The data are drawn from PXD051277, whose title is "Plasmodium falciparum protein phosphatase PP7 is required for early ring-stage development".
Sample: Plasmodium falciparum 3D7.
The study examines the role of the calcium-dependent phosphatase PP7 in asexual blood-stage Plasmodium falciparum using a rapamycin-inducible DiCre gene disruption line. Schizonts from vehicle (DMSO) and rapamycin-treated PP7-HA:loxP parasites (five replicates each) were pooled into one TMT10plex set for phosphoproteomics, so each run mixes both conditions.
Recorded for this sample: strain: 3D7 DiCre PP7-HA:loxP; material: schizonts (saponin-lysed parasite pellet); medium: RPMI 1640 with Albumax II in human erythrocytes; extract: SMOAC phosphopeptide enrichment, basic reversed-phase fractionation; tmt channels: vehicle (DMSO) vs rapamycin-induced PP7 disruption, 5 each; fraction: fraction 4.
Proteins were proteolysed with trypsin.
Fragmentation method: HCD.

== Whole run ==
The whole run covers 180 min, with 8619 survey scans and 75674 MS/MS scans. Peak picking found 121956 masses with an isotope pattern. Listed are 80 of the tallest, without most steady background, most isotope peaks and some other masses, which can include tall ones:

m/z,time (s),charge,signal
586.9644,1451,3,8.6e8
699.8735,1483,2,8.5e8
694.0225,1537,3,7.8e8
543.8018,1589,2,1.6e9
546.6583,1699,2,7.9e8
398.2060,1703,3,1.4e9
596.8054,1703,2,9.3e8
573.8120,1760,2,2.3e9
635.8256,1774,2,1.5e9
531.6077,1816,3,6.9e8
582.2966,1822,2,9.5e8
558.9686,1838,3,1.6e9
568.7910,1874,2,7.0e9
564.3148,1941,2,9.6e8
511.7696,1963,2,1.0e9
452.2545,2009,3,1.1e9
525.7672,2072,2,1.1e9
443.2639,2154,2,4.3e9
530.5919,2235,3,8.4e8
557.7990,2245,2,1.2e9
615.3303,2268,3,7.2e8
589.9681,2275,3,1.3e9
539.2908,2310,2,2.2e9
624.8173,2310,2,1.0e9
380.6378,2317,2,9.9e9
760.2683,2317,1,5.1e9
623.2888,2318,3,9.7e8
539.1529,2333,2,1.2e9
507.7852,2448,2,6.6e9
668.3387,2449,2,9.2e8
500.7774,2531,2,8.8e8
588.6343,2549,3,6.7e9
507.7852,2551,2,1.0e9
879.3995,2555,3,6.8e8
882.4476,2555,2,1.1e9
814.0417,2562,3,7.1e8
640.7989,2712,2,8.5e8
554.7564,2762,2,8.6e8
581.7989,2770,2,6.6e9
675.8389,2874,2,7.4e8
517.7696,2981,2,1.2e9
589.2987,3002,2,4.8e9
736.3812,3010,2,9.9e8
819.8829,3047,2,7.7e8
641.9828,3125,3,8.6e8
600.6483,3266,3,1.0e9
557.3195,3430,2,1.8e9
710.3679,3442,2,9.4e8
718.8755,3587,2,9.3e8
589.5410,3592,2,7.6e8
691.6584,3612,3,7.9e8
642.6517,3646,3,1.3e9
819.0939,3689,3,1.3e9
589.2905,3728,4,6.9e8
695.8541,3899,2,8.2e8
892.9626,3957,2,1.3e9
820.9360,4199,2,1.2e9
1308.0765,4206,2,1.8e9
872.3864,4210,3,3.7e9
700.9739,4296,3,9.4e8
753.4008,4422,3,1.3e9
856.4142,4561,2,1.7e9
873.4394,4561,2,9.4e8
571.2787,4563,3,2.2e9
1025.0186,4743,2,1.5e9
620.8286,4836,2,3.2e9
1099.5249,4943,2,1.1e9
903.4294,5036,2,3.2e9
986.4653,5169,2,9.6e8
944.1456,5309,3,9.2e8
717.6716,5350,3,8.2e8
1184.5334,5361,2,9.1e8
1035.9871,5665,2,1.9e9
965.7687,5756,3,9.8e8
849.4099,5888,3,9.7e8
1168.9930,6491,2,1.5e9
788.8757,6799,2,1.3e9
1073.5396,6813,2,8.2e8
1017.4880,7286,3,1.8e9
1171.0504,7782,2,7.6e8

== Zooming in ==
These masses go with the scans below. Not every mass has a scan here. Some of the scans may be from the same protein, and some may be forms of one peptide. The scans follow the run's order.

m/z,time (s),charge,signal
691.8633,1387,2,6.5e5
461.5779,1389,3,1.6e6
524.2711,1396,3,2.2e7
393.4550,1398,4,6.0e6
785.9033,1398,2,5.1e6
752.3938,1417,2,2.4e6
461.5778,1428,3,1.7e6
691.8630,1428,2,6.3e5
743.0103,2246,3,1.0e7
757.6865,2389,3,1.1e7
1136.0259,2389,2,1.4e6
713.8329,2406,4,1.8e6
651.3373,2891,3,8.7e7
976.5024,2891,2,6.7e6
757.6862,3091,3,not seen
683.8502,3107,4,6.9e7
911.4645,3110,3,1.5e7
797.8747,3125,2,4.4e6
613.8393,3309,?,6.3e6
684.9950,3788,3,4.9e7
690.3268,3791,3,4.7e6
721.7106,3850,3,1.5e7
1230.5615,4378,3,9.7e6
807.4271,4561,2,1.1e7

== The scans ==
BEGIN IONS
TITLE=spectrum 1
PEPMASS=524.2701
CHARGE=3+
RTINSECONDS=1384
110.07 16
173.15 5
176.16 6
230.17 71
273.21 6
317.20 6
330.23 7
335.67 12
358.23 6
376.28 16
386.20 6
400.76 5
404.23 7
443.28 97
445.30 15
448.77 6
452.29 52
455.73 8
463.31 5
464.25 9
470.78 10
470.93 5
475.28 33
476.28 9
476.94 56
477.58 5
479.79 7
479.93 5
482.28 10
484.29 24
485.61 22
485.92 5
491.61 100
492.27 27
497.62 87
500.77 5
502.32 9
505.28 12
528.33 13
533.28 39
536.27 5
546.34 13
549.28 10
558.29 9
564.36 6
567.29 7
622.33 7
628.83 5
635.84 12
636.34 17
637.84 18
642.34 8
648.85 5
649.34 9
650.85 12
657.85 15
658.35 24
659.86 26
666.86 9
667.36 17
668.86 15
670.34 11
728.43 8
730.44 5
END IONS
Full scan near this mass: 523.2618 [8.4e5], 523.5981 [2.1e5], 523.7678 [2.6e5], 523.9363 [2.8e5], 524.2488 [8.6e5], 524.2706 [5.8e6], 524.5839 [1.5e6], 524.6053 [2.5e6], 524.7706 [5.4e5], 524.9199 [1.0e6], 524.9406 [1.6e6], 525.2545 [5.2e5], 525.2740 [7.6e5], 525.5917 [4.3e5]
Hits:
1) [TMT6plex]-SSEHTRT[Phospho]SK[TMT6plex] [low, 45%]
2) [TMT6plex]-SSEHTRTS[Phospho]K[TMT6plex] [low, 45%]
3) [TMT6plex]-SSEHT[Phospho]RTSK[TMT6plex] [very low, 5%]
The doubt is over which residue is modified.
From: FHA domain-containing protein, putative (PF3D7_1307800, Q8IEN7)
Assignments for the first candidate:
mz,ion
110.07,imm. H
230.17,cleaved tag
317.20,b1
335.67,b4++
376.28,y1
386.20,b5++
404.23,b2
445.30,y2-H2O
455.73,b6-NH3++
463.31,y2
464.25,b6++
470.78,y6-H3PO4++
491.61,precursor-H3PO4+++
505.28,a3
533.28,b3
546.34,y3-H3PO4
549.28,b8-H3PO4++
642.34,a4
670.34,b4

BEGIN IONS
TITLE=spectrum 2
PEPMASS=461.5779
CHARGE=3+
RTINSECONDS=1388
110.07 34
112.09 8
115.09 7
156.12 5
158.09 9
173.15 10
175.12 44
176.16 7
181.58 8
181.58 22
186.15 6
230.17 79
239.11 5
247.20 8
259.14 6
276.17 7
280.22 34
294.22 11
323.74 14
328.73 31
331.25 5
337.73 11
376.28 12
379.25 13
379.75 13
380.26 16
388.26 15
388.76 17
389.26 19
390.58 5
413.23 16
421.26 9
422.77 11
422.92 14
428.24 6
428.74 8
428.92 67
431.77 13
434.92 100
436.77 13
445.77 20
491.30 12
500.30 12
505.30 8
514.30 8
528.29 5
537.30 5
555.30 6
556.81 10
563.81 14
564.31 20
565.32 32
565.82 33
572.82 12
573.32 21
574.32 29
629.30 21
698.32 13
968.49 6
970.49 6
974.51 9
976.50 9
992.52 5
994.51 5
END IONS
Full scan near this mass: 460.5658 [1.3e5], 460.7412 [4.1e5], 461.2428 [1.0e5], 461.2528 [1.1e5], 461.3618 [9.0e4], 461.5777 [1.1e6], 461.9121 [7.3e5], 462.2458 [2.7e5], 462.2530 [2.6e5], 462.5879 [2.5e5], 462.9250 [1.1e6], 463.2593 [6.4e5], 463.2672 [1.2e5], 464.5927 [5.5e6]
Hits:
1) [TMT6plex]-K[TMT6plex]S[Phospho]SEHTR [high, 98%]
From: FHA domain-containing protein, putative (PF3D7_1307800, Q8IEN7)
Assignments:
mz,ion
110.07,imm. H
112.09,imm. R-NH3
158.09,y1-NH3
175.12,y1
230.17,cleaved tag
259.14,y2-NH3
276.17,y2
294.22,b1++
328.73,b2-H3PO4++
413.23,y3
428.92,precursor-H3PO4+++
436.77,b4-H3PO4++
505.30,b5-H3PO4++
629.30,y5
698.32,y6-H3PO4

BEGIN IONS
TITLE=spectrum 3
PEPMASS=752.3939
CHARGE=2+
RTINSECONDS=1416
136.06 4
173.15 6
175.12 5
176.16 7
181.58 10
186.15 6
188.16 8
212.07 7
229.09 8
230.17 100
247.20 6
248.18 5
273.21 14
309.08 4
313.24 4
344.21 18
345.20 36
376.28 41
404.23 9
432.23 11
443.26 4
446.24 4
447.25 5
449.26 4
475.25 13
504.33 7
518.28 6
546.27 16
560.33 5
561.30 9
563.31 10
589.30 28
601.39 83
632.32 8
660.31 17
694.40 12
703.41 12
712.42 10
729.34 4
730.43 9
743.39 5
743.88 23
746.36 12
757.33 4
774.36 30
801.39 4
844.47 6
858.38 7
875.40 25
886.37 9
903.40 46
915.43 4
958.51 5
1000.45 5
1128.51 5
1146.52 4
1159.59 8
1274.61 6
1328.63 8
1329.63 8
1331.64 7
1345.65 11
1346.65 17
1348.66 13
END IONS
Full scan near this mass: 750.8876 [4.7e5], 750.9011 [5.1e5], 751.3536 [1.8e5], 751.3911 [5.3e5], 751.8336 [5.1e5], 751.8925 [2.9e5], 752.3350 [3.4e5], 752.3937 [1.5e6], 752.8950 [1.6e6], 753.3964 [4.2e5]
Hits:
1) [TMT6plex]-DSNNNEPQK[TMT6plex] [high, 99%]
From: FHA domain-containing protein, putative (PF3D7_1307800, Q8IEN7)
Assignments:
mz,ion
229.09,int. NN
230.17,cleaved tag
345.20,b1
376.28,y1
404.23,a2
432.23,b2
504.33,y2
518.28,a3
546.27,b3
601.39,y3
632.32,a4
660.31,b4
712.42,y4-H2O
730.43,y4
743.39,precursor-H2O++
743.88,precursor-NH3++
746.36,a5
757.33,b5-NH3
774.36,b5
844.47,y5
875.40,a6
886.37,b6-NH3
903.40,b6
958.51,y6
1000.45,b7
1128.51,b8
1159.59,y8

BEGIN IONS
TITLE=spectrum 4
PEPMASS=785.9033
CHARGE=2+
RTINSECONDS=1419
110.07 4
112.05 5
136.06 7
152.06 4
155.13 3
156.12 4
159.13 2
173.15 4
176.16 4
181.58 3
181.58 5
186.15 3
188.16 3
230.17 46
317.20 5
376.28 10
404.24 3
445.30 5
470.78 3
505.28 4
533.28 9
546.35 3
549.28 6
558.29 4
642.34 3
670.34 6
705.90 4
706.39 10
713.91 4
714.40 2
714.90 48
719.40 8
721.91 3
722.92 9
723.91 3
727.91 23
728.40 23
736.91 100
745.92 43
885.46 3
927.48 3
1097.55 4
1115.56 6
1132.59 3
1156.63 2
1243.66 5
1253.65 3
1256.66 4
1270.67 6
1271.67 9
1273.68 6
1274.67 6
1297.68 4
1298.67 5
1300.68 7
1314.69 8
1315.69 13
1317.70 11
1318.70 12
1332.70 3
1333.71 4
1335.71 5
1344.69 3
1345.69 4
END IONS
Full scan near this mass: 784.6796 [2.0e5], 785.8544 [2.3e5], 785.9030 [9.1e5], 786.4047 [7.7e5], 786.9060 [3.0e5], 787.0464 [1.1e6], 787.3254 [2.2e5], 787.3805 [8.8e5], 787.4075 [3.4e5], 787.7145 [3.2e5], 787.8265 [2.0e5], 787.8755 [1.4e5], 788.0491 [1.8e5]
Hits:
1) [TMT6plex]-SSEHTRTS[Phospho]K[TMT6plex] [fairly high, 85%]
2) [TMT6plex]-SSEHTRT[Phospho]SK[TMT6plex] [very low, 15%]
The doubt is over which residue is modified.
From: FHA domain-containing protein, putative (PF3D7_1307800, Q8IEN7)
Assignments for the first candidate:
mz,ion
110.07,imm. H
230.17,cleaved tag
317.20,b1
376.28,y1
404.24,b2
445.30,y2-H3PO4
470.78,y6-H3PO4++
505.28,a3
533.28,b3
546.35,y3-H3PO4
549.28,b8-H3PO4++
642.34,a4
670.34,b4
736.91,precursor-H3PO4++
927.48,b6
1097.55,b8-H3PO4
1156.63,y8-H3PO4

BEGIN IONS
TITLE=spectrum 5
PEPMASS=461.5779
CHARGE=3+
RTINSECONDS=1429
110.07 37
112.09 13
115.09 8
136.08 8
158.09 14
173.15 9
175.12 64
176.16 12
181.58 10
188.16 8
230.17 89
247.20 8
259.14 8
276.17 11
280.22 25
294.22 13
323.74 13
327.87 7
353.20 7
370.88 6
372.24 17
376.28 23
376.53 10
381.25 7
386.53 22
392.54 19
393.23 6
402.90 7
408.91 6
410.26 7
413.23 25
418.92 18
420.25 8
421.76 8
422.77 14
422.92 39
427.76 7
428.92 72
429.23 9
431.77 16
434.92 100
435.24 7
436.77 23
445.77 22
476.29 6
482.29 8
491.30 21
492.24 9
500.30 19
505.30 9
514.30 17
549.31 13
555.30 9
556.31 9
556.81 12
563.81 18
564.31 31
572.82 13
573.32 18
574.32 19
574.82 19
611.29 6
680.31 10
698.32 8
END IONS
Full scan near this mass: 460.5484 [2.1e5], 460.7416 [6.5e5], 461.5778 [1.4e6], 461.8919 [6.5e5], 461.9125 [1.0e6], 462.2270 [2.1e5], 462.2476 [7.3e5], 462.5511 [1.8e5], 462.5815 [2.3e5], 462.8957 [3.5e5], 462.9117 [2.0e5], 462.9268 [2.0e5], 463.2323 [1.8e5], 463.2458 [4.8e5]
Same precursor as scan 2. A modification may sit on another residue here, which would move the fragments between the two sites. The peaks in common include scan 2's b1++, y1, y2 and y3.
Hits:
1) [TMT6plex]-K[TMT6plex]SS[Phospho]EHTR [fairly high, 90%]
2) [TMT6plex]-K[TMT6plex]S[Phospho]SEHTR [very low, 10%]
The doubt is over which residue is modified.
From: FHA domain-containing protein, putative (PF3D7_1307800, Q8IEN7)
Assignments for the first candidate:
mz,ion
110.07,imm. H
112.09,imm. R-NH3
158.09,y1-NH3
175.12,y1
230.17,cleaved tag
259.14,y2-NH3
276.17,y2
294.22,b1++
372.24,b3-H3PO4++
413.23,y3
428.92,precursor-H3PO4+++
436.77,b4-H3PO4++
505.30,b5-H3PO4++
611.29,y5-H3PO4
698.32,y6-H3PO4

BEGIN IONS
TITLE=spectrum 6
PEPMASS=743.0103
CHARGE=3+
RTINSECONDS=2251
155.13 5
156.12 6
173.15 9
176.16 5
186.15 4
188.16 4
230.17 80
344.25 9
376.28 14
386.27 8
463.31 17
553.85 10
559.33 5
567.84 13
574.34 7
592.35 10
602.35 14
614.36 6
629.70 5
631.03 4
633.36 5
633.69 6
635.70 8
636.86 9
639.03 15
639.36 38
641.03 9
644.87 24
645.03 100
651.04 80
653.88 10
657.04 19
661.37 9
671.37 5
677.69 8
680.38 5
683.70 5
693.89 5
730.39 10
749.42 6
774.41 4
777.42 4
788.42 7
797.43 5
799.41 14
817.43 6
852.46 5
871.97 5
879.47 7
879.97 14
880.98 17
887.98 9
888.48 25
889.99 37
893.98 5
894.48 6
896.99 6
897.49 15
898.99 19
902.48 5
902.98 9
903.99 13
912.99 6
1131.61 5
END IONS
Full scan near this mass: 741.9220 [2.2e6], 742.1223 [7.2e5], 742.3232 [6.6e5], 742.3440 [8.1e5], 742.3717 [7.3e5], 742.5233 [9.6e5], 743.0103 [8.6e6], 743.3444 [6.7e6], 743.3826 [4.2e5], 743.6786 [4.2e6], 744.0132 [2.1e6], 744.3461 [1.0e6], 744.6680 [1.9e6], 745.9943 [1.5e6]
Hits:
1) [TMT6plex]-RNNYK[TMT6plex]S[Phospho]S[Phospho]S[Phospho]ESK[TMT6plex] [fairly high, 90%]
From: FHA domain-containing protein, putative (PF3D7_1307800, Q8IEN7)
Assignments:
mz,ion
230.17,cleaved tag
376.28,y1
386.27,b1
463.31,y2
559.33,b5-NH3++
567.84,b5++
574.34,y3-H2O
592.35,y3
602.35,b6-H3PO4++
614.36,b3
661.37,y4-H3PO4
749.42,a4
777.42,b4

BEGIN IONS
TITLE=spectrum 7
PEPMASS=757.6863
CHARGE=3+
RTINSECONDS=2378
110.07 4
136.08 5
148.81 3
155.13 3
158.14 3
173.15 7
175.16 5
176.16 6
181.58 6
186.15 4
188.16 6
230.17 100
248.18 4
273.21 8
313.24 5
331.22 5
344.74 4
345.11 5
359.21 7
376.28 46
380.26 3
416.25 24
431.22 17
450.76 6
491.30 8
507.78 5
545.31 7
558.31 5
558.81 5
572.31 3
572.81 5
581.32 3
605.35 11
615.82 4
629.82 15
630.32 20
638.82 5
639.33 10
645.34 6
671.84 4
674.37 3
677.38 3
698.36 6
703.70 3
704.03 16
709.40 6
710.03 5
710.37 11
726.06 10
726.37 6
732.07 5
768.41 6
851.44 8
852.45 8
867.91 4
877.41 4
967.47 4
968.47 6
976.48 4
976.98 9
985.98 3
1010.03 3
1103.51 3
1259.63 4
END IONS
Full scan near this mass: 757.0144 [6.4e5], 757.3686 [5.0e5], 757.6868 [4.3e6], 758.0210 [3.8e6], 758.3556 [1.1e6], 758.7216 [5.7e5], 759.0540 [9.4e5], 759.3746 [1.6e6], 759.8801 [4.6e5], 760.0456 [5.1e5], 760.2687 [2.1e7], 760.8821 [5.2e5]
Hits:
1) [TMT6plex]-EK[TMT6plex]DS[Phospho]NEDM[Oxidation]YNDK[TMT6plex] [high, 99%]
From: FHA domain-containing protein, putative (PF3D7_1307800, Q8IEN7)
Assignments:
mz,ion
136.08,imm. Y
230.17,cleaved tag
331.22,a1
359.21,b1
376.28,y1
416.25,b3++
450.76,b4-H3PO4++
491.30,y2
507.78,b5-H3PO4++
572.31,b6-H3PO4++
572.81,b6-H3PO4++ isotope
605.35,y3
629.82,b7-H3PO4++
630.32,b7-H3PO4++ isotope
768.41,y4
851.44,y5-CH4SO
852.45,y5-CH4SO isotope

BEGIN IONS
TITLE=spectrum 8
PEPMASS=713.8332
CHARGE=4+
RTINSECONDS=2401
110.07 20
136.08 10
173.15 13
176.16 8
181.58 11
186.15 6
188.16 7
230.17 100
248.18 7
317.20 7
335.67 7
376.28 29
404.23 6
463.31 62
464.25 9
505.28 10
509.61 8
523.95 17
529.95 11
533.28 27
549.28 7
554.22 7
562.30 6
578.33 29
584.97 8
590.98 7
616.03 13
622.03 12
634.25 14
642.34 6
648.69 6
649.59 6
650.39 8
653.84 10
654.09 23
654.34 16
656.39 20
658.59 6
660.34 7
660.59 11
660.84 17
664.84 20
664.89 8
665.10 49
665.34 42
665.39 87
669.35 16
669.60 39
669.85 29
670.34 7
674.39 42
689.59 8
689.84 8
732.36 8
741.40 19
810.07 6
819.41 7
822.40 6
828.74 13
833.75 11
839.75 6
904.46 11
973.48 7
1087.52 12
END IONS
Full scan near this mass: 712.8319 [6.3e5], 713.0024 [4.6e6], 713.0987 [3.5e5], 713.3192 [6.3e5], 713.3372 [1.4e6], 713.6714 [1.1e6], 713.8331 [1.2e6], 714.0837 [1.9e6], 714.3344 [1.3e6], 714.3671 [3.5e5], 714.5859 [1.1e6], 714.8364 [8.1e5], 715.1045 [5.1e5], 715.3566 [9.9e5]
Compared with scan 4, this peptide measures about 1281.51 Da heavier. The peaks in common include scan 4's b1, b2, b3, b4 and y1.
Hits:
1) [TMT6plex]-SSEHTRTS[Phospho]K[TMT6plex]DNS[Phospho]YYDSK[TMT6plex] [medium, 70%]
2) [TMT6plex]-SSEHTRT[Phospho]SK[TMT6plex]DNS[Phospho]YYDSK[TMT6plex] [very low, 25%]
3) [TMT6plex]-SSEHT[Phospho]RTSK[TMT6plex]DNS[Phospho]YYDSK[TMT6plex] [very low, 5%]
The doubt is over which residue is modified.
From: FHA domain-containing protein, putative (PF3D7_1307800, Q8IEN7)
Assignments for the first candidate:
mz,ion
110.07,imm. H
136.08,imm. Y
230.17,cleaved tag
317.20,b1
335.67,b4++
376.28,y1
404.23,b2
463.31,y2
464.25,b6++
505.28,a3
533.28,b3
549.28,b8-H3PO4++
578.33,y3
642.34,a4
670.34,b4
741.40,y4
904.46,y5
973.48,y6-H3PO4
1087.52,y7-H3PO4

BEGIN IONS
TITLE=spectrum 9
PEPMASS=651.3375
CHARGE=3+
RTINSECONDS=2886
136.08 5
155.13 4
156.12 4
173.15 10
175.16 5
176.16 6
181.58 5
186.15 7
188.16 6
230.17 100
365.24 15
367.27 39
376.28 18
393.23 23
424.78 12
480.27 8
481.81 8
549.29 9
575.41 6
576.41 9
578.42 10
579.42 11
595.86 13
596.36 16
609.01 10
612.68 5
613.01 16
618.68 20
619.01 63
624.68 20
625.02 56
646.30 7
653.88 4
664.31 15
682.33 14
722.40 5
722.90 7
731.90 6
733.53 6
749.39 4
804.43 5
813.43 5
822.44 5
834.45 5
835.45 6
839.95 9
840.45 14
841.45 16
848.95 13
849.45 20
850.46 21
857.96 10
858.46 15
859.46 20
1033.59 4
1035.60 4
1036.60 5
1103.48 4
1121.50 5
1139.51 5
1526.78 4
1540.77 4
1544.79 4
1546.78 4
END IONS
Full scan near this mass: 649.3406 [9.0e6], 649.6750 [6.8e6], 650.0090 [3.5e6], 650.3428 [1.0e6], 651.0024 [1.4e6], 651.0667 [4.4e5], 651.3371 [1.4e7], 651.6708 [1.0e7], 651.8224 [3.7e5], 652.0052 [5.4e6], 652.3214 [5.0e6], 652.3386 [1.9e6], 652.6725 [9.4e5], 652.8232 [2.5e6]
Hits:
1) [TMT6plex]-YSS[Phospho]DVENDK[TMT6plex]K[TMT6plex] [high, 98%]
From: FHA domain-containing protein, putative (PF3D7_1307800, Q8IEN7)
Assignments:
mz,ion
136.08,imm. Y
230.17,cleaved tag
365.24,a1
367.27,y2++
376.28,y1
393.23,b1
424.78,y3++
480.27,b2
481.81,y4++
549.29,b3-H3PO4
595.86,y6++
596.36,y6++ isotope
618.68,precursor-H3PO4+++
664.31,b4-H3PO4
733.53,y2
1121.50,b8-H3PO4

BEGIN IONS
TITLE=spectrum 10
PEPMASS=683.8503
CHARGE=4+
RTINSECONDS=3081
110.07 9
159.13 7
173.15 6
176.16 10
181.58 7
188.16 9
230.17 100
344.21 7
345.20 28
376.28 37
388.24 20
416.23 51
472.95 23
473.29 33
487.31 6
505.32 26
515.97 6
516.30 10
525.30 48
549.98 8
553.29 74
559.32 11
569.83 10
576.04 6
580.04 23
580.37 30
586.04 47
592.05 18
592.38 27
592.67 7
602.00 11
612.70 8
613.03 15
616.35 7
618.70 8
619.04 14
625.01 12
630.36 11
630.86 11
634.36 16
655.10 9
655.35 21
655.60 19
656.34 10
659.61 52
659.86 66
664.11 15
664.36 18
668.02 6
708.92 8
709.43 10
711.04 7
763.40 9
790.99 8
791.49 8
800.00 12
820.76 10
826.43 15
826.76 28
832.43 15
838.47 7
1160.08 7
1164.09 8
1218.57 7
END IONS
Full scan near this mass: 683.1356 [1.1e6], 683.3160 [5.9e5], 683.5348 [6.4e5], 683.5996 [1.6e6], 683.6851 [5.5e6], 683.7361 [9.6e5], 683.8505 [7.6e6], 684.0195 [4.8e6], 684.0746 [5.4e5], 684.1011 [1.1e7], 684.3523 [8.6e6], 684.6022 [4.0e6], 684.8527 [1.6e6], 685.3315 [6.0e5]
Hits:
1) [TMT6plex]-NK[TMT6plex]NEK[TMT6plex]DEEQS[Phospho]EEEK[TMT6plex] [fairly high, 90%]
From: FHA domain-containing protein, putative (PF3D7_1307800, Q8IEN7)
Assignments:
mz,ion
230.17,cleaved tag
344.21,b1
376.28,y1
472.95,b6+++
473.29,b6+++ isotope
487.31,y2-H2O
505.32,y2
515.97,b7+++
516.30,b7+++ isotope
616.35,y3-H2O
634.36,y3
708.92,b6++
709.43,b6++ isotope
763.40,y4
832.43,y5-H3PO4
1218.57,y8-H3PO4

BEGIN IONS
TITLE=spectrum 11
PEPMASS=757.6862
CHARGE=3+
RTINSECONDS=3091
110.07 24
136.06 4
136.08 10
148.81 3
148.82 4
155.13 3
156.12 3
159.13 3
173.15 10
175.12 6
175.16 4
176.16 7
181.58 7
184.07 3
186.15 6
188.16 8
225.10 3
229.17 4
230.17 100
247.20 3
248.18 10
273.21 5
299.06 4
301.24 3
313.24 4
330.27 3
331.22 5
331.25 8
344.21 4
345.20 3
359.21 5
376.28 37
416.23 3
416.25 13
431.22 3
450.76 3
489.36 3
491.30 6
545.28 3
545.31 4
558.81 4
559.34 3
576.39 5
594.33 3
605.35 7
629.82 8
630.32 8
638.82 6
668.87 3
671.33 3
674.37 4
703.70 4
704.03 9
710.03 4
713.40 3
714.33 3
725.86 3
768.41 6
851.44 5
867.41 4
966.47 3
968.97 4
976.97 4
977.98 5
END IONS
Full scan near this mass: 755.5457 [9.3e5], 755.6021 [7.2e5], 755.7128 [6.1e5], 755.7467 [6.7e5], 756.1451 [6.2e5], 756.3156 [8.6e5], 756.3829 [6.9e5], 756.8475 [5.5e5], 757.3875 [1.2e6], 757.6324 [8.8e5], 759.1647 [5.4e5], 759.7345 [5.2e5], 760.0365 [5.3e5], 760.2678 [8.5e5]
The same precursor as scan 7, but 12 min later. Shared peaks include scan 7's b1, b3++, y1, y2, y3 and y4.
Hits:
1) [TMT6plex]-EK[TMT6plex]DS[Phospho]NEDM[Oxidation]YNDK[TMT6plex] [high, 99%]
From: FHA domain-containing protein, putative (PF3D7_1307800, Q8IEN7)
Assignments:
mz,ion
136.08,imm. Y
230.17,cleaved tag
331.22,a1
359.21,b1
376.28,y1
416.25,b3++
450.76,b4-H3PO4++
491.30,y2
605.35,y3
629.82,b7-H3PO4++
630.32,b7-H3PO4++ isotope
768.41,y4
851.44,y5-CH4SO
966.47,y6-CH4SO

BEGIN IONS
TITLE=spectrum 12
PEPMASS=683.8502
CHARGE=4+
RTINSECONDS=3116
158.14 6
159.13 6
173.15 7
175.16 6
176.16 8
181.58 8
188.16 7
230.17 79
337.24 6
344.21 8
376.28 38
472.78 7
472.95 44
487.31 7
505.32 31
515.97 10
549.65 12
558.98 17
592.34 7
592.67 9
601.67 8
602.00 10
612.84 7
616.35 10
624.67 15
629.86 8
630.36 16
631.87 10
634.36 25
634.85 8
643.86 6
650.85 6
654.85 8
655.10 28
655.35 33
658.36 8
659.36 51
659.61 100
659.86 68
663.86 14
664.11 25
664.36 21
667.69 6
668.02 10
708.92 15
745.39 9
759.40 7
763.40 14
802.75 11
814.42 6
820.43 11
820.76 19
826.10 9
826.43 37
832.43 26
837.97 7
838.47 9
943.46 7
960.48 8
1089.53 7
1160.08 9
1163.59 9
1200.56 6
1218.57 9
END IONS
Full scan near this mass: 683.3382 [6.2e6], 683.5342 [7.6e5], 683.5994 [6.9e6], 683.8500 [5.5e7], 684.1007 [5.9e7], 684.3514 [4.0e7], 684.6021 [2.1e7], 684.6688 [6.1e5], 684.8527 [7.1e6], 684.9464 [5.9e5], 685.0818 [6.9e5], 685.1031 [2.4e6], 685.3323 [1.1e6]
The same precursor as scan 10. Shared peaks include scan 10's b1, b6++, b6+++, b7+++, y1, y2, y3 and y4.
Hits:
1) [TMT6plex]-NK[TMT6plex]NEK[TMT6plex]DEEQS[Phospho]EEEK[TMT6plex] [high, 99%]
From: FHA domain-containing protein, putative (PF3D7_1307800, Q8IEN7)
Assignments:
mz,ion
230.17,cleaved tag
344.21,b1
376.28,y1
472.78,b4++
472.95,b6+++
487.31,y2-H2O
505.32,y2
515.97,b7+++
558.98,b8+++
601.67,b9+++
602.00,b9+++ isotope
616.35,y3-H2O
634.36,y3
659.36,precursor-H3PO4++++
659.61,precursor-H3PO4++++ isotope
659.86,precursor-H3PO4++++ 2nd isotope
708.92,b6++
745.39,y4-H2O
763.40,y4
832.43,y5-H3PO4
837.97,b8++
838.47,b8++ isotope
960.48,y6-H3PO4
1089.53,y7-H3PO4
1218.57,y8-H3PO4

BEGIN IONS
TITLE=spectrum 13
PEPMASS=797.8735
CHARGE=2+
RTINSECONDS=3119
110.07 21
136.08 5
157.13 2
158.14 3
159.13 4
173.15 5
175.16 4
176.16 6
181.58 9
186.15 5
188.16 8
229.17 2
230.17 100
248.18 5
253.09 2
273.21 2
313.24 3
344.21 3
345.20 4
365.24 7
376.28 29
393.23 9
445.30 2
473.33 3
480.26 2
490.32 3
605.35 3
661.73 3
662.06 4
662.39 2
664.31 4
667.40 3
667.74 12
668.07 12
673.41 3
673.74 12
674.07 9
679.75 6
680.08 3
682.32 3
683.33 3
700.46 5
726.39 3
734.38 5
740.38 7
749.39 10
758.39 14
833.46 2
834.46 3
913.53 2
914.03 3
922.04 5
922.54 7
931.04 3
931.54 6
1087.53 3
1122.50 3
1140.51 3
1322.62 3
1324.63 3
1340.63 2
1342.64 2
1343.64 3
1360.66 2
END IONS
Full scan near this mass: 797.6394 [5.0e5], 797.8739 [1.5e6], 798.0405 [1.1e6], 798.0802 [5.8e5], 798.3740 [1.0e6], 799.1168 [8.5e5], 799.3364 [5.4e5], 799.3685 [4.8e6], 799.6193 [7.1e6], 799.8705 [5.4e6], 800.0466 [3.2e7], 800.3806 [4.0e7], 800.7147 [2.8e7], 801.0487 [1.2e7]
Against scan 9, the neutral mass is about 357.26 Da lighter. Recurring here: scan 9's b1, b2 and y1.
Hits:
1) [TMT6plex]-YSS[Phospho]DVENDK[TMT6plex] [high, 98%]
From: FHA domain-containing protein, putative (PF3D7_1307800, Q8IEN7)
Assignments:
mz,ion
136.08,imm. Y
230.17,cleaved tag
365.24,a1
376.28,y1
393.23,b1
480.26,b2
605.35,y3
664.31,b4-H3PO4
734.38,y4
833.46,y5

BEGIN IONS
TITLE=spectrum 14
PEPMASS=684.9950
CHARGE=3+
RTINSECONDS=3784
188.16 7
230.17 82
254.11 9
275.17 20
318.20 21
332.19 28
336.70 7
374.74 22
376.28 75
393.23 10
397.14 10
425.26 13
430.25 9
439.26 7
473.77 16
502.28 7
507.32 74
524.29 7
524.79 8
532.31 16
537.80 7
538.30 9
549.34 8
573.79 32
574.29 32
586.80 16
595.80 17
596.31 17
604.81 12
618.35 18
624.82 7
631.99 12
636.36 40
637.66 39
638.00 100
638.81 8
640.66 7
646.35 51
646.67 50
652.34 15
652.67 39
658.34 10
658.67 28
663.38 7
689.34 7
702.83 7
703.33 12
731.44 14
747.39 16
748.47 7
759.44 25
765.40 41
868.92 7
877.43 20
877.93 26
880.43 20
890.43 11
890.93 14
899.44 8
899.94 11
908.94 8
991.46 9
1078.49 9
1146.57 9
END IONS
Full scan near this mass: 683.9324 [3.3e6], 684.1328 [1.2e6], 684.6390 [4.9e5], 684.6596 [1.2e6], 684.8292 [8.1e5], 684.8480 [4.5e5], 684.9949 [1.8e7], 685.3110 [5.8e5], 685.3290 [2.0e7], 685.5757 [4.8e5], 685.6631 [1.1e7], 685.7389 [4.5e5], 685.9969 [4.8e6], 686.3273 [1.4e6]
Hits:
1) [TMT6plex]-YRNITS[Phospho]EDEEMK[TMT6plex] [medium, 75%]
2) [TMT6plex]-YRNIT[Phospho]SEDEEMK[TMT6plex] [very low, 25%]
The doubt is over which residue is modified.
From: FHA domain-containing protein, putative (PF3D7_1307800, Q8IEN7)
Assignments for the first candidate:
mz,ion
230.17,cleaved tag
275.17,b2++
332.19,b3++
376.28,y1
393.23,b1
430.25,b5-H2O++
439.26,b5++
473.77,b6-H3PO4++
507.32,y2
532.31,b2-NH3
538.30,b7-H3PO4++
549.34,b2
595.80,b8-H3PO4++
596.31,b8-H3PO4++ isotope
618.35,y3-H2O
636.36,y3
646.35,b3-NH3
652.34,precursor-H3PO4+++
663.38,b3
747.39,y4-H2O
759.44,b4-NH3
765.40,y4
880.43,y5
991.46,y6-H2O
1078.49,y7-H3PO4

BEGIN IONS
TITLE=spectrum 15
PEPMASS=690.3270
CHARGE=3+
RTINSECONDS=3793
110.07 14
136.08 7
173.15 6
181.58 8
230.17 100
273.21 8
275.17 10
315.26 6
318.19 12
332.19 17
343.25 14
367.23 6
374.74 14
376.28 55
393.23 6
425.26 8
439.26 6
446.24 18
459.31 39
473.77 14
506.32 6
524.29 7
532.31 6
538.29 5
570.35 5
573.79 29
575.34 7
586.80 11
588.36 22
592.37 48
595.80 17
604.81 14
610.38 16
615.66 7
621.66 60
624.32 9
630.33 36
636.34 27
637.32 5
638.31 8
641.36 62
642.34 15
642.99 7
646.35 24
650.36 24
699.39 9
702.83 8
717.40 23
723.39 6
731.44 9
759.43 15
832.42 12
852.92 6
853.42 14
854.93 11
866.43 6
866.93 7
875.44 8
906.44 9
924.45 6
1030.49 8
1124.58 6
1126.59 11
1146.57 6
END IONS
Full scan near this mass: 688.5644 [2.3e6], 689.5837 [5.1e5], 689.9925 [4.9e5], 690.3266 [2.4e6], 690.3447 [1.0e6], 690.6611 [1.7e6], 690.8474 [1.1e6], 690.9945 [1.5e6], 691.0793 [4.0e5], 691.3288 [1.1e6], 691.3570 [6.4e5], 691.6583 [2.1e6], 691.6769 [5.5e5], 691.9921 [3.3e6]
Hits:
1) [TMT6plex]-YRNITS[Phospho]EDEEM[Oxidation]K[TMT6plex] [fairly high, 95%]
From: FHA domain-containing protein, putative (PF3D7_1307800, Q8IEN7)
Assignments:
mz,ion
136.08,imm. Y
230.17,cleaved tag
275.17,b2++
332.19,b3++
376.28,y1
393.23,b1
439.26,b5++
459.31,y2-CH4SO
473.77,b6-H3PO4++
532.31,b2-NH3
538.29,b7-H3PO4++
588.36,y3-CH4SO
595.80,b8-H3PO4++
646.35,b3-NH3
717.40,y4-CH4SO
759.43,b4-NH3
832.42,y5-CH4SO

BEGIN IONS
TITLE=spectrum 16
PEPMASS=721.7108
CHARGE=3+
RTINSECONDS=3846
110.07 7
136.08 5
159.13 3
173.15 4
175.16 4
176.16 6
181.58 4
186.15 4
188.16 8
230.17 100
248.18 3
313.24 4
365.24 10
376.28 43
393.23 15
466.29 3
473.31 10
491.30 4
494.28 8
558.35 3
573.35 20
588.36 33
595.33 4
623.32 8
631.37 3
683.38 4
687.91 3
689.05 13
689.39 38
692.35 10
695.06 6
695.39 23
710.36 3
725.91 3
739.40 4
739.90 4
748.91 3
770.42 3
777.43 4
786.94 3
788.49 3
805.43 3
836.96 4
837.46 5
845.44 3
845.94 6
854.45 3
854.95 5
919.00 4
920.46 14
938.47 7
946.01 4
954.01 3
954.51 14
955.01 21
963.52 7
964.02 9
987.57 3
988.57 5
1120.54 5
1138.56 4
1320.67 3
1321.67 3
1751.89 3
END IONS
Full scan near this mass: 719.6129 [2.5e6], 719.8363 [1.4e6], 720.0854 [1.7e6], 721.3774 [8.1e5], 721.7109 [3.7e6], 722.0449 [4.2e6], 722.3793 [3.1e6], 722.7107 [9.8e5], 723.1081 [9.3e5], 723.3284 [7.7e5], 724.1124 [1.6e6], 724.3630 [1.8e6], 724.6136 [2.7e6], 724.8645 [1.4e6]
Hits:
1) [TMT6plex]-YTES[Phospho]IDAEK[TMT6plex]PDK[TMT6plex] [high, 99%]
From: FHA domain-containing protein, putative (PF3D7_1307800, Q8IEN7)
Assignments:
mz,ion
136.08,imm. Y
230.17,cleaved tag
365.24,a1
376.28,y1
393.23,b1
466.29,a2
473.31,y4++
491.30,y2
494.28,b2
558.35,int. AEK[TMT6plex]
573.35,y6++
588.36,y3
595.33,a3
623.32,b3
689.05,precursor-H3PO4+++
692.35,b4-H3PO4
739.40,b9-H3PO4++
739.90,b9-H3PO4++ isotope
805.43,b5-H3PO4
836.96,y11-H3PO4++
837.46,y11-H3PO4++ isotope
845.44,b11-H3PO4++
845.94,b11-H3PO4++ isotope
920.46,b6-H3PO4
1120.54,b8-H3PO4

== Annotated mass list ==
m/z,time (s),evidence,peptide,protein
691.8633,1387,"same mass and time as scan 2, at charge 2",[TMT6plex]-K[TMT6plex]S[Phospho]SEHTR,"FHA domain-containing protein, putative (Q8IEN7)"
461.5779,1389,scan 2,[TMT6plex]-K[TMT6plex]S[Phospho]SEHTR,"FHA domain-containing protein, putative (Q8IEN7)"
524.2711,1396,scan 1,[TMT6plex]-SSEHTRT[Phospho]SK[TMT6plex] (site uncertain),"FHA domain-containing protein, putative (Q8IEN7)"
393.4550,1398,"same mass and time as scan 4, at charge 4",[TMT6plex]-SSEHTRTS[Phospho]K[TMT6plex] (site uncertain),"FHA domain-containing protein, putative (Q8IEN7)"
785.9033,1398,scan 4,[TMT6plex]-SSEHTRTS[Phospho]K[TMT6plex] (site uncertain),"FHA domain-containing protein, putative (Q8IEN7)"
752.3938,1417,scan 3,[TMT6plex]-DSNNNEPQK[TMT6plex],"FHA domain-containing protein, putative (Q8IEN7)"
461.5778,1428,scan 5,[TMT6plex]-K[TMT6plex]SS[Phospho]EHTR (site uncertain),"FHA domain-containing protein, putative (Q8IEN7)"
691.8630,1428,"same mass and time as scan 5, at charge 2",[TMT6plex]-K[TMT6plex]SS[Phospho]EHTR (site uncertain),"FHA domain-containing protein, putative (Q8IEN7)"
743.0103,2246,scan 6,[TMT6plex]-RNNYK[TMT6plex]S[Phospho]S[Phospho]S[Phospho]ESK[TMT6plex],"FHA domain-containing protein, putative (Q8IEN7)"
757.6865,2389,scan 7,[TMT6plex]-EK[TMT6plex]DS[Phospho]NEDM[Oxidation]YNDK[TMT6plex],"FHA domain-containing protein, putative (Q8IEN7)"
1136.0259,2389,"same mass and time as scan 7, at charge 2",[TMT6plex]-EK[TMT6plex]DS[Phospho]NEDM[Oxidation]YNDK[TMT6plex],"FHA domain-containing protein, putative (Q8IEN7)"
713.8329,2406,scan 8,[TMT6plex]-SSEHTRTS[Phospho]K[TMT6plex]DNS[Phospho]YYDSK[TMT6plex] (site uncertain),"FHA domain-containing protein, putative (Q8IEN7)"
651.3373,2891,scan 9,[TMT6plex]-YSS[Phospho]DVENDK[TMT6plex]K[TMT6plex],"FHA domain-containing protein, putative (Q8IEN7)"
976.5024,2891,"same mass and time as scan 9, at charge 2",[TMT6plex]-YSS[Phospho]DVENDK[TMT6plex]K[TMT6plex],"FHA domain-containing protein, putative (Q8IEN7)"
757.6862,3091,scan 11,[TMT6plex]-EK[TMT6plex]DS[Phospho]NEDM[Oxidation]YNDK[TMT6plex],"FHA domain-containing protein, putative (Q8IEN7)"
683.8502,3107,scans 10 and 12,[TMT6plex]-NK[TMT6plex]NEK[TMT6plex]DEEQS[Phospho]EEEK[TMT6plex],"FHA domain-containing protein, putative (Q8IEN7)"
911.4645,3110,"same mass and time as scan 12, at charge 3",[TMT6plex]-NK[TMT6plex]NEK[TMT6plex]DEEQS[Phospho]EEEK[TMT6plex],"FHA domain-containing protein, putative (Q8IEN7)"
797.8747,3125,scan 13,[TMT6plex]-YSS[Phospho]DVENDK[TMT6plex],"FHA domain-containing protein, putative (Q8IEN7)"
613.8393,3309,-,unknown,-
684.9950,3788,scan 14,[TMT6plex]-YRNITS[Phospho]EDEEMK[TMT6plex] (site uncertain),"FHA domain-containing protein, putative (Q8IEN7)"
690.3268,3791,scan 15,[TMT6plex]-YRNITS[Phospho]EDEEM[Oxidation]K[TMT6plex],"FHA domain-containing protein, putative (Q8IEN7)"
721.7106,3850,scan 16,[TMT6plex]-YTES[Phospho]IDAEK[TMT6plex]PDK[TMT6plex],"FHA domain-containing protein, putative (Q8IEN7)"
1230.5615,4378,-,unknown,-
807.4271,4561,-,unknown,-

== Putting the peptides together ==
- Scans 1, 2, 3, 4, 5, 6, 7, 8, 9, 10, 11, 12, 13, 14, 15 and 16: 11 peptides of FHA domain-containing protein, putative (PF3D7_1307800, Q8IEN7). These scans cover residues 80-91, 93-103, 241-258, 261-272, 295-304, 390-403, 436-447 and 456-464 of its 561 residues.